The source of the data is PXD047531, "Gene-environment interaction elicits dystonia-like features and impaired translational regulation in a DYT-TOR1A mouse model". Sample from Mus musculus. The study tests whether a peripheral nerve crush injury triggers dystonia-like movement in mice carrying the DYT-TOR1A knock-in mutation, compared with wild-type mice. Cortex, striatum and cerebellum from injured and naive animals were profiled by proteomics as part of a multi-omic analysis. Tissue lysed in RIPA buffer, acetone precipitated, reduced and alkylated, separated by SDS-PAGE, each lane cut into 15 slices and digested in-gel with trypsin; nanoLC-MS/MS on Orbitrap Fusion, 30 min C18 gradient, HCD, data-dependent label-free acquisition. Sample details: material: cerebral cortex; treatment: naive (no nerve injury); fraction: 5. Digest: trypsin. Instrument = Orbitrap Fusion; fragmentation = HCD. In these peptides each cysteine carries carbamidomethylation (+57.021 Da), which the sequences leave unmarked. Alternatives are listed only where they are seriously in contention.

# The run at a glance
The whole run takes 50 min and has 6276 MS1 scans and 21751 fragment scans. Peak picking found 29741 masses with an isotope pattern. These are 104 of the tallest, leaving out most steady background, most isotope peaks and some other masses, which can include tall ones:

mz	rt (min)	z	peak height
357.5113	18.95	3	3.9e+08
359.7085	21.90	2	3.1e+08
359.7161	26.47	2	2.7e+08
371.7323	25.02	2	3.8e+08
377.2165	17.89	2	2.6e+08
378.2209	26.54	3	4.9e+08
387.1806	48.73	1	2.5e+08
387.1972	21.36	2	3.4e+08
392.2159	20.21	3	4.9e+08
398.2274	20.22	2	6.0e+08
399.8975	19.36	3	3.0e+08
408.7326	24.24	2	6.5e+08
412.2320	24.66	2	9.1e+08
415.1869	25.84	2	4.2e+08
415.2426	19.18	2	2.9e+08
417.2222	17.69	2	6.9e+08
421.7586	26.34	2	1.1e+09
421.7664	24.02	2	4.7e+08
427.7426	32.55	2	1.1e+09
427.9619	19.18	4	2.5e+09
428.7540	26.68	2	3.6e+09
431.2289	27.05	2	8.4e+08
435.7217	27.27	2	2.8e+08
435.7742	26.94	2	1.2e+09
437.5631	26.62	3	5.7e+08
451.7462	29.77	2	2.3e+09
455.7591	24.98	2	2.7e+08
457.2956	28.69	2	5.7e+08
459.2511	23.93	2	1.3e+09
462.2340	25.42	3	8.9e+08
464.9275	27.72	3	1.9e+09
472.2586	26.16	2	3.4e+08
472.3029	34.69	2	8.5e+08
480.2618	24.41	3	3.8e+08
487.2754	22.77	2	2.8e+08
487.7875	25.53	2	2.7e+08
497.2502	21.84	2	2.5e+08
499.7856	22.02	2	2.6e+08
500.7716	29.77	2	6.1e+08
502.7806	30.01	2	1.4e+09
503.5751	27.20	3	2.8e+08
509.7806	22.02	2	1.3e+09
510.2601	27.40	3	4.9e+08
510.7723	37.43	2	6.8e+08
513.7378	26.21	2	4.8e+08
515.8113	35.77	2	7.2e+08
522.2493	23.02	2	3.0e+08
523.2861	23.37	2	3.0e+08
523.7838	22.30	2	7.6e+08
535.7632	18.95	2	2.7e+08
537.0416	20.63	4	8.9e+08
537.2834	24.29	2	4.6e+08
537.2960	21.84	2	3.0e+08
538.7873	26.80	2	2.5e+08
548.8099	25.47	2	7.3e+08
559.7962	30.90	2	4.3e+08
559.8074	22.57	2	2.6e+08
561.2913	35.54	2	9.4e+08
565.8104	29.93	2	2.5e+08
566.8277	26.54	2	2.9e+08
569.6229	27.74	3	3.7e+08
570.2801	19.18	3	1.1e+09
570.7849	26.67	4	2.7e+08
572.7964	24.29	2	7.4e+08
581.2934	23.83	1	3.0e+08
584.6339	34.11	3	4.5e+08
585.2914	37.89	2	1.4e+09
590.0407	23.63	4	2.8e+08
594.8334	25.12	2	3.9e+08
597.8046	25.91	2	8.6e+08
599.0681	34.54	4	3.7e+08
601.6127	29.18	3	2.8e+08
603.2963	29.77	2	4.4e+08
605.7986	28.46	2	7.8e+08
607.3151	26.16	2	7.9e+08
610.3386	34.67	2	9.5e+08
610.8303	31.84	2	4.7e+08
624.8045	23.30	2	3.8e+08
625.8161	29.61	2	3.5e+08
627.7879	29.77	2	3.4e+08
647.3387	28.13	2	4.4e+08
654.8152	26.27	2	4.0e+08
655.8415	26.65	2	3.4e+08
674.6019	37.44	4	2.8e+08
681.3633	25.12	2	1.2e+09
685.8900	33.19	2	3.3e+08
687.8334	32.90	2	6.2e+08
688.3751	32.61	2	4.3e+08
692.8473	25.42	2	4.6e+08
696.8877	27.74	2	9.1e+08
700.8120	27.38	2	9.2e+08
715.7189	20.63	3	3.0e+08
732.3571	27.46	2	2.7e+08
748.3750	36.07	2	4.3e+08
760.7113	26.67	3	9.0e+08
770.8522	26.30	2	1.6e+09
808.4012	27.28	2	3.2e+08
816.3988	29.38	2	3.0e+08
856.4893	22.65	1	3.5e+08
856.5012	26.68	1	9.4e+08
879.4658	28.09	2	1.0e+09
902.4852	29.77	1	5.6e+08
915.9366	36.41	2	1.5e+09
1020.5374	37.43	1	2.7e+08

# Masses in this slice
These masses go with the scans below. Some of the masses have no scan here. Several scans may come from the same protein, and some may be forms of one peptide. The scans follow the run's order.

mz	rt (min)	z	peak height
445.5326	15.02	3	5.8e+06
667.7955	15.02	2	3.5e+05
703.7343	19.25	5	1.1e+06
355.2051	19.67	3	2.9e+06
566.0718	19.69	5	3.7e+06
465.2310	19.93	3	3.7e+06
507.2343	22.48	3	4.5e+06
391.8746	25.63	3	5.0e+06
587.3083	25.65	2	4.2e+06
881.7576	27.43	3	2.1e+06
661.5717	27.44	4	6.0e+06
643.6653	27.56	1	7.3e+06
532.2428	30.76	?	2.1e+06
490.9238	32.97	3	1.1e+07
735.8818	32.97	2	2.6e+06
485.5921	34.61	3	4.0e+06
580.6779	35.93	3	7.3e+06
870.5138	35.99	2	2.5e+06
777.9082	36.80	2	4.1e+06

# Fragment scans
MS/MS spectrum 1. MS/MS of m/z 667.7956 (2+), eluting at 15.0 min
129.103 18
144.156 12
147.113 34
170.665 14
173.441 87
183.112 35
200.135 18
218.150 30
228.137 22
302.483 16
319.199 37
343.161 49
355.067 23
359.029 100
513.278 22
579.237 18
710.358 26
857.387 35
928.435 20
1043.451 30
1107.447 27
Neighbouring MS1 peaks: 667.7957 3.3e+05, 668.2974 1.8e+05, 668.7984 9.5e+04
Marked peaks: 147.113 is y1 +K, 218.150 is y2 +A, 319.199 is y3 +T, 513.278 is y5 +GH, 1107.447 is y10, 228.137 is b2 +IN, 343.161 is b3 +D, 129.103 is y1-H2O, 710.358 is y7-CH4SO, 857.387 is y8-CH4SO, 928.435 is y9-CH4SO, 1043.451 is y10-CH4SO
Proposed peptide: INDAM[Oxidation]NM[Oxidation]GHTAK
Estimated probability: 99%
From: Ubiquinone biosynthesis protein COQ9, mitochondrial (Coq9, Q8K1Z0)

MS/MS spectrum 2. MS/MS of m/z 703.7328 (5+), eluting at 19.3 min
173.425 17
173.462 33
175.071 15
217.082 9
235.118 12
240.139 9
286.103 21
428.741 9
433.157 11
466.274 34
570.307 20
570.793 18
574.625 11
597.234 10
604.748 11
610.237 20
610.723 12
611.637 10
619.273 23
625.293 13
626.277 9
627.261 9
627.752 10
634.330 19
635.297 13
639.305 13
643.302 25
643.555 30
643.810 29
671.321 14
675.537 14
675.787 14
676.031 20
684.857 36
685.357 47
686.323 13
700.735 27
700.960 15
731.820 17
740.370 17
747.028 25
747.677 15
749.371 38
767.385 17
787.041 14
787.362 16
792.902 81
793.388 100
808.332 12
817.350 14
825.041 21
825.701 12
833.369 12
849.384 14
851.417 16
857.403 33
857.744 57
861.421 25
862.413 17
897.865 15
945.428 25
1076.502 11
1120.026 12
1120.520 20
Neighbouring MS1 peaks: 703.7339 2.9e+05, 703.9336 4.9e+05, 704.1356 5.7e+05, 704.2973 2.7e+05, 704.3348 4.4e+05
Marked peaks: 466.274 is y4, 428.741 is y7++ +FSR, 570.307 is y10++ +GPE, 634.330 is y11++ +Q, 684.857 is y12++ +T, 749.371 is y13++ +E, 792.902 is y14++ +S, 861.421 is y15++ +H, 574.625 is y15+++, 1076.502 is y19++, 1120.026 is y20++ +S, 747.028 is y20+++, 857.403 is y23+++ +PPH, 686.323 is y30^5, 175.071 is b2 +SS, 433.157 is b4 +EE, 945.428 is b8, 833.369 is b15++, 740.370 is y13-H2O++, 286.103 is b3-H2O, 685.357 is y12++ iso1, 857.744 is y23+++ iso1, 1120.520 is y20++ iso1
Proposed peptide: SSEEQKQQPPHSSSQQHSETQGPEFSRPPPR
Estimated probability: 90%
From: Ubiquinone biosynthesis protein COQ9, mitochondrial (Coq9, Q8K1Z0)

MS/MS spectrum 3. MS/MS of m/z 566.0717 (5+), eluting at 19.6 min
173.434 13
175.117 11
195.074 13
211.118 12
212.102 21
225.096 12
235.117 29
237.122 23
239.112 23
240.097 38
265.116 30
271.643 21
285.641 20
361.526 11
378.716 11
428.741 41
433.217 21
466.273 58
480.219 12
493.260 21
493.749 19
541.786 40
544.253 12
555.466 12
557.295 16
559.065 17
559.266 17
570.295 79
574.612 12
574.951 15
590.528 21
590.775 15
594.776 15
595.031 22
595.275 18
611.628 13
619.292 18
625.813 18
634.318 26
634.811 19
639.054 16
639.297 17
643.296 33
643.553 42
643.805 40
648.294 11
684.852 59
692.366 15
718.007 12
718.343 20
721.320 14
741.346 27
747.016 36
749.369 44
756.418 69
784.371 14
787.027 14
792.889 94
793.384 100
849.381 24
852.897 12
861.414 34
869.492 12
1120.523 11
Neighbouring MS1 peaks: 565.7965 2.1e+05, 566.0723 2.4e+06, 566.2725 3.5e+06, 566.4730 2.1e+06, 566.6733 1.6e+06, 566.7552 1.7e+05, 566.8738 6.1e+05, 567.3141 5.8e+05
Relative to scan 2, this peptide measures about 688.31 Da lighter. The peaks in common include that scan's y10++, y11++, y12++, y13++, y14++, y15++, y15+++ and y20+++.
Marked peaks: 175.117 is y1 +R, 466.273 is y4 +PPP, 428.741 is y7++ +FSR, 493.260 is y8++ +E, 541.786 is y9++ +P, 361.526 is y9+++, 570.295 is y10++ +G, 634.318 is y11++ +Q, 684.852 is y12++ +T, 749.369 is y13++ +E, 792.889 is y14++ +S, 861.414 is y15++ +H, 574.612 is y15+++, 718.007 is y19+++, 747.016 is y20+++ +S, 849.381 is b8, 625.813 is y11-NH3++, 784.371 is y14-NH3++, 852.897 is y15-NH3++, 239.112 is b2-H2O, 240.097 is b2-NH3, 433.217 is b4-H2O, 285.641 is b5-H2O++, 480.219 is b9-H2O++, 225.096 is int. HS, 235.117 is int. PH, 574.951 is y15+++ iso1, 718.343 is y19+++ iso1, 793.384 is y14++ iso1
Proposed peptide: QQPPHSSSQQHSETQGPEFSRPPPR
Estimated probability: 99%
From: Ubiquinone biosynthesis protein COQ9, mitochondrial (Coq9, Q8K1Z0)

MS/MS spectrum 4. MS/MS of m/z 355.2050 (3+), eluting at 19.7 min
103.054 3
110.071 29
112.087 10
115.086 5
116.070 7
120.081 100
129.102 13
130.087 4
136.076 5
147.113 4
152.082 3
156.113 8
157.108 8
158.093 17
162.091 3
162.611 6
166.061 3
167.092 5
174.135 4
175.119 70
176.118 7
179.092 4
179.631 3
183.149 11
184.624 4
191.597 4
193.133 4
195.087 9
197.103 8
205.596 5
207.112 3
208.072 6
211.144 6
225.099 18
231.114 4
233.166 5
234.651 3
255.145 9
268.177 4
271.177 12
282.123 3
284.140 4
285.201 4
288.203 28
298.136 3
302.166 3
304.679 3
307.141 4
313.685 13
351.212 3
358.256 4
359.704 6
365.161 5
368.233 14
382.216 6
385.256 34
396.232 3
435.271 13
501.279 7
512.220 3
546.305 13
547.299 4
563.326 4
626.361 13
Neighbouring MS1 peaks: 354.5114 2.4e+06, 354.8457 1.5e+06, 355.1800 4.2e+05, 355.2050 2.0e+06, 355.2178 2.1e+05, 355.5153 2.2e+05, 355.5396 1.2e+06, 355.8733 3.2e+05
Marked peaks: 175.119 is y1 +R, 288.203 is y2 +L, 435.271 is y3 +F, 563.326 is y4 +Q, 285.201 is b2 +RK, 501.279 is b4 +TD, 157.108 is y1-H2O, 158.093 is y1-NH3, 271.177 is y2-NH3, 546.305 is y4-NH3, 268.177 is b2-NH3, 184.624 is b3-H2O++, 358.256 is a3, 112.087 is R-NH3 immonium, 120.081 is F immonium
Proposed peptide: RKTDQFLR
Estimated probability: 99%
From: Ubiquinone biosynthesis protein COQ9, mitochondrial (Coq9, Q8K1Z0)

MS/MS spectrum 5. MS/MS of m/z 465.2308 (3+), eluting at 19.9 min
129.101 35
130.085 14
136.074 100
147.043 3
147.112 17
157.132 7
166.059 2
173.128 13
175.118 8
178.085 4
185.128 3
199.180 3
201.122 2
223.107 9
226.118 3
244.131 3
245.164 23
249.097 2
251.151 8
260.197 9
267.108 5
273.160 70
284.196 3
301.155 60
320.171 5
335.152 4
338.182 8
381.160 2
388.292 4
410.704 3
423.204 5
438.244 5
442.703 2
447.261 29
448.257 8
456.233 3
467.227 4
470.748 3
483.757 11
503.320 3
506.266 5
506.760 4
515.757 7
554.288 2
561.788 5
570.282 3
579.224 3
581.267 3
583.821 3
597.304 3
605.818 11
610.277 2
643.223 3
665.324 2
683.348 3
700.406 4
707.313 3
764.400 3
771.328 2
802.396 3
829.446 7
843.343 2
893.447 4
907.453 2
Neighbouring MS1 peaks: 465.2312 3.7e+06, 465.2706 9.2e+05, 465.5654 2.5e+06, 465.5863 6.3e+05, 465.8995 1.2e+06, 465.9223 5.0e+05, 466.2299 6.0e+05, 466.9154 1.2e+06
Marked peaks: 147.112 is y1 +K, 260.197 is y2 +I, 388.292 is y3 +K, 503.320 is y4 +D, 764.400 is y6 +NM[Oxidation], 893.447 is y7 +E, 515.757 is y8++ +H, 129.101 is y1-H2O, 130.085 is y1-NH3, 700.406 is y6-CH4SO, 829.446 is y7-CH4SO, 483.757 is y8-CH4SO++, 223.107 is a2, 320.171 is int. SLH-H2O, 338.182 is int. SLH, 467.227 is int. SLHE, 136.074 is Y immonium
Proposed peptide: YSLHENM[Oxidation]DKIK
Estimated probability: 99%
From: Monoacylglycerol lipase ABHD6 (Abhd6, Q8R2Y0)

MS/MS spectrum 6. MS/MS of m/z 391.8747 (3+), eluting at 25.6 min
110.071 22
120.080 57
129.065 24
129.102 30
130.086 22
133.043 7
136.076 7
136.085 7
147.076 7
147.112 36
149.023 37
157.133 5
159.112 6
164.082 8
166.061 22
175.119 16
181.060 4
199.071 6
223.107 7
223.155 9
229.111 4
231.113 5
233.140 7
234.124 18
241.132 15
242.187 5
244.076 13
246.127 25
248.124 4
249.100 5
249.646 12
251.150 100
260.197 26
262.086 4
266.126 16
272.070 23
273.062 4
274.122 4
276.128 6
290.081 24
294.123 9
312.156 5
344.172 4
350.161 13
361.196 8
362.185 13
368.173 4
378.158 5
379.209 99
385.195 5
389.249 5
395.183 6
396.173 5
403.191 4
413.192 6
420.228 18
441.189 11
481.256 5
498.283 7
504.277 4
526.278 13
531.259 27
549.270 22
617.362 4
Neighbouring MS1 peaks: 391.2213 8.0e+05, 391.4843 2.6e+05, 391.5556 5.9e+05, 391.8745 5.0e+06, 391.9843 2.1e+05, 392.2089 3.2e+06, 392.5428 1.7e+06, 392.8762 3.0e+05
Marked peaks: 147.112 is y1 +K, 260.197 is y2 +L, 420.228 is y3 +C, 549.270 is y4 +E, 251.150 is b2 +IH, 379.209 is b3 +Q, 526.278 is b4 +F, 129.102 is y1-H2O, 130.086 is y1-NH3, 242.187 is y2-H2O, 531.259 is y4-H2O, 233.140 is b2-H2O, 361.196 is b3-H2O, 362.185 is b3-NH3, 223.155 is a2, 498.283 is a4, 246.127 is int. CL-CO, 262.086 is int. EC-CO, 266.126 is int. HQ, 272.070 is int. EC-H2O, 274.122 is int. CL, 290.081 is int. EC, 413.192 is int. HQF, 110.071 is H immonium, 120.080 is F immonium, 133.043 is C(cam) immonium
Proposed peptide: IHQFVECLK
Estimated probability: 99%
From: Monoacylglycerol lipase ABHD6 (Abhd6, Q8R2Y0)

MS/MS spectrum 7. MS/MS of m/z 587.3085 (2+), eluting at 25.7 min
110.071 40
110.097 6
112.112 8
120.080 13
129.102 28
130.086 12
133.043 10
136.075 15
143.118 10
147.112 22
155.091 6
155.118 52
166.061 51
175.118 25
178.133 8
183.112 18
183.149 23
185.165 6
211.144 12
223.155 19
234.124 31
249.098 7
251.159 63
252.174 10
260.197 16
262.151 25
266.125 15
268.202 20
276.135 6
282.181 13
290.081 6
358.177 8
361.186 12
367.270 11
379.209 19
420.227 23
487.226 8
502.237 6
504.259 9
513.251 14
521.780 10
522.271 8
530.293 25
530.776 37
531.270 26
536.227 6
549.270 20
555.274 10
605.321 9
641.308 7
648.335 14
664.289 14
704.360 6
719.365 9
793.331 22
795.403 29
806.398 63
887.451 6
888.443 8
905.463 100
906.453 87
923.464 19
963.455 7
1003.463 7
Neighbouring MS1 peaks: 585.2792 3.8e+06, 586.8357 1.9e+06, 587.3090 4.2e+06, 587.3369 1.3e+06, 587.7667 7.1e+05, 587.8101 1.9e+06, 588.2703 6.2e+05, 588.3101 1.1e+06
The same neutral mass as scan 6, at another charge and at about the same time. The peaks in common include scan 6's b3, y1, y2, y3 and y4.
Marked peaks: 147.112 is y1 +K, 260.197 is y2 +L, 420.227 is y3 +C, 549.270 is y4 +E, 648.335 is y5 +V, 795.403 is y6 +F, 923.464 is y7 +Q, 379.209 is b3 +IHQ, 129.102 is y1-H2O, 130.086 is y1-NH3, 905.463 is y7-H2O, 223.155 is a2, 110.071 is H immonium, 120.080 is F immonium, 133.043 is C(cam) immonium
Proposed peptide: IHQFVECLK
Estimated probability: 99%
From: Monoacylglycerol lipase ABHD6 (Abhd6, Q8R2Y0)

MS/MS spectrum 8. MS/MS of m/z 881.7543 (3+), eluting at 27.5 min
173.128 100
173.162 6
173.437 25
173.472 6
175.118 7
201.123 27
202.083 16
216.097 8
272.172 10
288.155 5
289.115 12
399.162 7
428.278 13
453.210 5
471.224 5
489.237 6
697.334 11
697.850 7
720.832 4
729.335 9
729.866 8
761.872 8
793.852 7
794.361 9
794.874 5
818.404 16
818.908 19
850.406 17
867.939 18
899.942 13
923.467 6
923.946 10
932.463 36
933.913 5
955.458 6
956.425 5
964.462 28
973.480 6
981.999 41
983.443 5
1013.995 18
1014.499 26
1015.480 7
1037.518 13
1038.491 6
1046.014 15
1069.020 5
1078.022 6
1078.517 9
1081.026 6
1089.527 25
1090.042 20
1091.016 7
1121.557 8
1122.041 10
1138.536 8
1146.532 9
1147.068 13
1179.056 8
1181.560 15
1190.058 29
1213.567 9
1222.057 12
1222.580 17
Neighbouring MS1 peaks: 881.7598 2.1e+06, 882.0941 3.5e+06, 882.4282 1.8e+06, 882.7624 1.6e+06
Marked peaks: 175.118 is y1 +R, 272.172 is y2 +P, 428.278 is y3 +R, 729.335 is y12++, 793.852 is y13++ +E, 850.406 is y14++ +L, 899.942 is y15++ +V, 964.462 is y16++ +E, 1013.995 is y17++ +V, 1078.022 is y18++ +Q, 1121.557 is y19++ +S, 1222.057 is y21++ +SN, 201.123 is b2 +SI, 288.155 is b3 +S, 489.237 is b5 +NS, 720.832 is y12-NH3++, 818.404 is y14-CH4SO++, 867.939 is y15-CH4SO++, 932.463 is y16-CH4SO++, 955.458 is y16-H2O++, 981.999 is y17-CH4SO++, 1069.020 is y18-H2O++, 1213.567 is y21-NH3++, 471.224 is b5-H2O, 173.128 is a2, 289.115 is int. SNS, 794.361 is y13++ iso1, 818.908 is y14-CH4SO++ iso1, 1014.499 is y17++ iso1, 1078.517 is y18++ iso1
Proposed peptide: SISNSQVEVLENCGHSVVM[Oxidation]ERPR
Estimated probability: 90%
From: Monoacylglycerol lipase ABHD6 (Abhd6, Q8R2Y0)

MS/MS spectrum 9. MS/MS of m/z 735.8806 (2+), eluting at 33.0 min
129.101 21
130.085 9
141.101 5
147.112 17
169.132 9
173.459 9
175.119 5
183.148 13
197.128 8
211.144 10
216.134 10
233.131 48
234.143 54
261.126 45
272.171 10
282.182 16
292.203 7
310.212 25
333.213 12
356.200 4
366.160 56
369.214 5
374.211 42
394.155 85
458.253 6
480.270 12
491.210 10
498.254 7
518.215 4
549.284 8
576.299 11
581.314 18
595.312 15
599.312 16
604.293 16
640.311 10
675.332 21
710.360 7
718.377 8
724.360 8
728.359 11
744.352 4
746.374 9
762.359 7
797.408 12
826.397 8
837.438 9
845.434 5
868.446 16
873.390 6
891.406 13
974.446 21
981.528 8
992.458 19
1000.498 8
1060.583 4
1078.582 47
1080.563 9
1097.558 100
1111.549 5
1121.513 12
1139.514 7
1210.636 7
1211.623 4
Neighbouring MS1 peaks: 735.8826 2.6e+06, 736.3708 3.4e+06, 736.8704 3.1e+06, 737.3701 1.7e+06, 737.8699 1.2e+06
Marked peaks: 175.119 is y1 +R, 272.171 is y2 +P, 458.253 is y3 +W, 595.312 is y4 +H, 724.360 is y5 +E, 837.438 is y6 +I, 1000.498 is y7 +Y, 1097.558 is y8 +P, 549.284 is y8++, 1210.636 is y9 +I, 261.126 is b2 +M[Oxidation]L, 374.211 is b3 +I, 197.128 is b2-CH4SO, 310.212 is b3-CH4SO, 356.200 is b3-H2O, 498.254 is b8-H2O++, 233.131 is a2, 640.311 is int. PYIEH
Proposed peptide: M[Oxidation]LIPYIEHWPR
Estimated probability: 99%
From: Ubiquinone biosynthesis protein COQ9, mitochondrial (Coq9, Q8K1Z0)

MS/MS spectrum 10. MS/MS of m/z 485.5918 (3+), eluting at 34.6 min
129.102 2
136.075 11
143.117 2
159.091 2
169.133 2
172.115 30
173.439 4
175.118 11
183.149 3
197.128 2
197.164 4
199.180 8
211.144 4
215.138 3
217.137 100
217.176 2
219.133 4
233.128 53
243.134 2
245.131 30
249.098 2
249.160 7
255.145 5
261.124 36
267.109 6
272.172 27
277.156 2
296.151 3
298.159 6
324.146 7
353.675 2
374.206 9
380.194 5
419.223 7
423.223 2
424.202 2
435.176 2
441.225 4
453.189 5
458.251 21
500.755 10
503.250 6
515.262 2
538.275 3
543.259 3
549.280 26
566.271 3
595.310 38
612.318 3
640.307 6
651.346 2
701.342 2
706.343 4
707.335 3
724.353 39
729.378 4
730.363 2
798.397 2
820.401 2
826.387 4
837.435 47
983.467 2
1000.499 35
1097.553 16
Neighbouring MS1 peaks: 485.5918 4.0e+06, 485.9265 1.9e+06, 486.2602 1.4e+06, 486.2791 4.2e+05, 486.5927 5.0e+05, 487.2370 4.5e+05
Compared with scan 9, the neutral mass is about 15.99 Da lighter. The peaks in common include scan 9's y2, y3, y4, y5, y6, y7, y8 and y8++. Shifted by that mass: scan 9's b2 to 245.131.
Marked peaks: 175.118 is y1 +R, 272.172 is y2 +P, 458.251 is y3 +W, 595.310 is y4 +H, 298.159 is y4++, 724.353 is y5 +E, 837.435 is y6 +I, 419.223 is y6++, 1000.499 is y7 +Y, 500.755 is y7++, 1097.553 is y8 +P, 549.280 is y8++, 245.131 is b2 +ML, 255.145 is y2-NH3, 441.225 is y3-NH3, 706.343 is y5-H2O, 353.675 is y5-H2O++, 983.467 is y7-NH3, 217.137 is a2, 183.149 is int. IP-CO, 211.144 is int. IP, 215.138 is int. IE-CO, 233.128 is int. PY-CO, 243.134 is int. IE, 249.098 is int. EH-H2O, 249.160 is int. YI-CO, 261.124 is int. PY, 267.109 is int. EH, 277.156 is int. YI, 296.151 is int. HW-CO, 324.146 is int. HW, 374.206 is int. IPY, 380.194 is int. IEH, 435.176 is int. EHW-H2O, 453.189 is int. EHW, 503.250 is int. PYIE, 543.259 is int. YIEH, 566.271 is int. IEHW, 640.307 is int. PYIEH, 826.387 is int. PYIEHW, 136.075 is Y immonium, 159.091 is W immonium
Proposed peptide: MLIPYIEHWPR
Estimated probability: 99%
From: Ubiquinone biosynthesis protein COQ9, mitochondrial (Coq9, Q8K1Z0)

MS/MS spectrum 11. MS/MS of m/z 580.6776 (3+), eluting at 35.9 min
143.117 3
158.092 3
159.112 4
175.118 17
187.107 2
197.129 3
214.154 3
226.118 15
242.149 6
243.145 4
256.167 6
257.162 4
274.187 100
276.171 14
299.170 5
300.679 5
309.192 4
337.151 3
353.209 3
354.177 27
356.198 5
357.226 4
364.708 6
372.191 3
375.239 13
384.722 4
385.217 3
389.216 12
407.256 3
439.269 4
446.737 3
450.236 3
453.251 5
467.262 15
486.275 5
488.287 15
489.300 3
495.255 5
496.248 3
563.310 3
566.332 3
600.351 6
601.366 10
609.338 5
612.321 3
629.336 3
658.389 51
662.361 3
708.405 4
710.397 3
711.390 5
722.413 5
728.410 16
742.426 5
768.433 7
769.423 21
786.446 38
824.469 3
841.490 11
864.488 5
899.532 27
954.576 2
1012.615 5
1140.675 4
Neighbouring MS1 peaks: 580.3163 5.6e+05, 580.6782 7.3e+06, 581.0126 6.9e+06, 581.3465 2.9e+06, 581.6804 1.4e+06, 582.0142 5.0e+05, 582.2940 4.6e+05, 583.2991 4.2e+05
Marked peaks: 175.118 is y1 +R, 274.187 is y2 +V, 389.216 is y3 +D, 488.287 is y4 +V, 601.366 is y5 +L, 658.389 is y6 +G, 786.446 is y7 +Q, 899.532 is y8 +L, 1012.615 is y9 +I, 1140.675 is y10 +Q, 276.171 is b2 +FK, 375.239 is b3 +V, 600.351 is b5 +PQ, 300.679 is b5++, 728.410 is b6 +Q, 364.708 is b6++, 841.490 is b7 +I, 954.576 is b8 +L, 158.092 is y1-NH3, 257.162 is y2-NH3, 372.191 is y3-NH3, 768.433 is y7-H2O, 769.423 is y7-NH3, 384.722 is y7-H2O++, 385.217 is y7-NH3++, 357.226 is b3-H2O, 710.397 is b6-H2O, 356.198 is b6-NH3++, 824.469 is b7-NH3, 197.129 is int. VP, 214.154 is int. QI-CO, 226.118 is int. PQ, 242.149 is int. QI, 299.170 is int. LQG, 354.177 is int. PQQ, 467.262 is int. PQQI, 708.405 is int. PQQILQ
Proposed peptide: FKVPQQILQGLVDVR
Estimated probability: 99%
From: Monoacylglycerol lipase ABHD6 (Abhd6, Q8R2Y0)

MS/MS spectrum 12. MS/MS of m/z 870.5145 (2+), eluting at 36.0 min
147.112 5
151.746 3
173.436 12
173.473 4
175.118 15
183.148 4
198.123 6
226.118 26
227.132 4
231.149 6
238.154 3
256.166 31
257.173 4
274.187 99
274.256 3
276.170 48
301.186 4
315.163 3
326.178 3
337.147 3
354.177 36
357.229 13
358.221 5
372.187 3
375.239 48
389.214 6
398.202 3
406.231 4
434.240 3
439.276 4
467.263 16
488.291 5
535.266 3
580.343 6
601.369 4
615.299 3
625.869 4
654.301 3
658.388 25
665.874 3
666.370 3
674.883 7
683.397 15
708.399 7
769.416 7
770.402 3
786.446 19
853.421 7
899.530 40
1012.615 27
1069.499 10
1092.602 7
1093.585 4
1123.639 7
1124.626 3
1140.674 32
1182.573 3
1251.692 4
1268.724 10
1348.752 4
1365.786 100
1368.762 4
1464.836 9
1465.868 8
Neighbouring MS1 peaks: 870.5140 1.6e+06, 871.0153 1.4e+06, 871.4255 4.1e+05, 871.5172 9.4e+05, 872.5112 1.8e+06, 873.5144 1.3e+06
Same neutral mass as scan 11, in a different charge state and at about the same time. Recurring here: that scan's y2, y3, y5, y6, y7, y8, y9 and y10.
Marked peaks: 175.118 is y1 +R, 274.187 is y2 +V, 389.214 is y3 +D, 601.369 is y5 +LV, 658.388 is y6 +G, 786.446 is y7 +Q, 899.530 is y8 +L, 1012.615 is y9 +I, 1140.674 is y10 +Q, 1268.724 is y11 +Q, 1365.786 is y12 +P, 683.397 is y12++, 276.170 is b2 +FK, 375.239 is b3 +V, 372.187 is y3-NH3, 769.416 is y7-NH3, 1123.639 is y10-NH3, 625.869 is y11-H2O++, 1348.752 is y12-NH3, 674.883 is y12-NH3++, 357.229 is b3-H2O, 198.123 is int. PQ-CO, 226.118 is int. PQ, 354.177 is int. PQQ, 467.263 is int. PQQI, 580.343 is int. PQQIL, 708.399 is int. PQQILQ
Proposed peptide: FKVPQQILQGLVDVR
Estimated probability: 99%
From: Monoacylglycerol lipase ABHD6 (Abhd6, Q8R2Y0)

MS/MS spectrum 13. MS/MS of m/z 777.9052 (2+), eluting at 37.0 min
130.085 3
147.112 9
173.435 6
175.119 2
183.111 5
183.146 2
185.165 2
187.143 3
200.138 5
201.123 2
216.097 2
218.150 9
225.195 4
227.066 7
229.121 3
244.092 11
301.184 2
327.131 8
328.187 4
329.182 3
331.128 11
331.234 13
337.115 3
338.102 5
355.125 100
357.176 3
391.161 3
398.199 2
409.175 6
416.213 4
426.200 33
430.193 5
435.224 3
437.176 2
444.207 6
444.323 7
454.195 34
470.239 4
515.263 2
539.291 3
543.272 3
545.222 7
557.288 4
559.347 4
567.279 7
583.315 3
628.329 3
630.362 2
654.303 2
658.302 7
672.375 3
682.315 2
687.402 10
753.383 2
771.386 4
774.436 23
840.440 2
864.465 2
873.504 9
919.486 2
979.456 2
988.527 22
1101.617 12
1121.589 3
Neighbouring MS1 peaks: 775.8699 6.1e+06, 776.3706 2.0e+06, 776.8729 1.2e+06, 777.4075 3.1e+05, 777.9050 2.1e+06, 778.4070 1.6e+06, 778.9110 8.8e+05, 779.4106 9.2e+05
Marked peaks: 147.112 is y1 +K, 218.150 is y2 +A, 331.234 is y3 +L, 444.323 is y4 +I, 559.347 is y5 +D, 687.402 is y7 +GA, 774.436 is y8 +S, 873.504 is y9 +V, 988.527 is y10 +D, 1101.617 is y11 +L, 227.066 is b2 +[Gln->pyro-Glu]-QD, 355.125 is b3 +Q, 454.195 is b4 +V, 567.279 is b5 +L, 682.315 is b6 +D, 130.085 is y1-NH3, 200.138 is y2-H2O, 201.123 is y2-NH3, 337.115 is b3-H2O, 338.102 is b3-NH3, 327.131 is a3, 426.200 is a4, 216.097 is int. SGA, 244.092 is int. DQ, 328.187 is int. VLD, 331.128 is int. SGAD, 357.176 is int. GADI
Proposed peptide: [Gln->pyro-Glu]-QDQVLDVSGADILAK
Estimated probability: 99%
From: Monoacylglycerol lipase ABHD6 (Abhd6, Q8R2Y0)

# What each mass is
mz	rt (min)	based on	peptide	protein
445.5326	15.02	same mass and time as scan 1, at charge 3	INDAM[Oxidation]NM[Oxidation]GHTAK	Coq9
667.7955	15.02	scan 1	INDAM[Oxidation]NM[Oxidation]GHTAK	Coq9
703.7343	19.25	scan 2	SSEEQKQQPPHSSSQQHSETQGPEFSRPPPR	Coq9
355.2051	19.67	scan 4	RKTDQFLR	Coq9
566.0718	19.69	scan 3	QQPPHSSSQQHSETQGPEFSRPPPR	Coq9
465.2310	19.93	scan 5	YSLHENM[Oxidation]DKIK	Abhd6
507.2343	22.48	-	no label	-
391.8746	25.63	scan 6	IHQFVECLK	Abhd6
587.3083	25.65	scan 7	IHQFVECLK	Abhd6
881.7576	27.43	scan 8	SISNSQVEVLENCGHSVVM[Oxidation]ERPR	Abhd6
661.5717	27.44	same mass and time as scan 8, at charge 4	SISNSQVEVLENCGHSVVM[Oxidation]ERPR	Abhd6
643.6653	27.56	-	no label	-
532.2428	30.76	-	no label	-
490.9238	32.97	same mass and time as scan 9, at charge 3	M[Oxidation]LIPYIEHWPR	Coq9
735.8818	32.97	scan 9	M[Oxidation]LIPYIEHWPR	Coq9
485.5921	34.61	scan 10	MLIPYIEHWPR	Coq9
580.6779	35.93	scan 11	FKVPQQILQGLVDVR	Abhd6
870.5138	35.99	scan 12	FKVPQQILQGLVDVR	Abhd6
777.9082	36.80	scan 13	[Gln->pyro-Glu]-QDQVLDVSGADILAK	Abhd6

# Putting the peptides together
- Scans 1, 2, 3, 4, 9 and 10: 5 peptides of Ubiquinone biosynthesis protein COQ9, mitochondrial (Coq9, Q8K1Z0). These scans cover residues 46-76, 171-178, 187-197 and 272-283 of its 313 residues.
- Scans 5, 6, 7, 8, 11, 12 and 13: 5 peptides of Monoacylglycerol lipase ABHD6 (Abhd6, Q8R2Y0). These scans cover residues 128-136, 222-236, 257-267 and 277-314 of its 336 residues.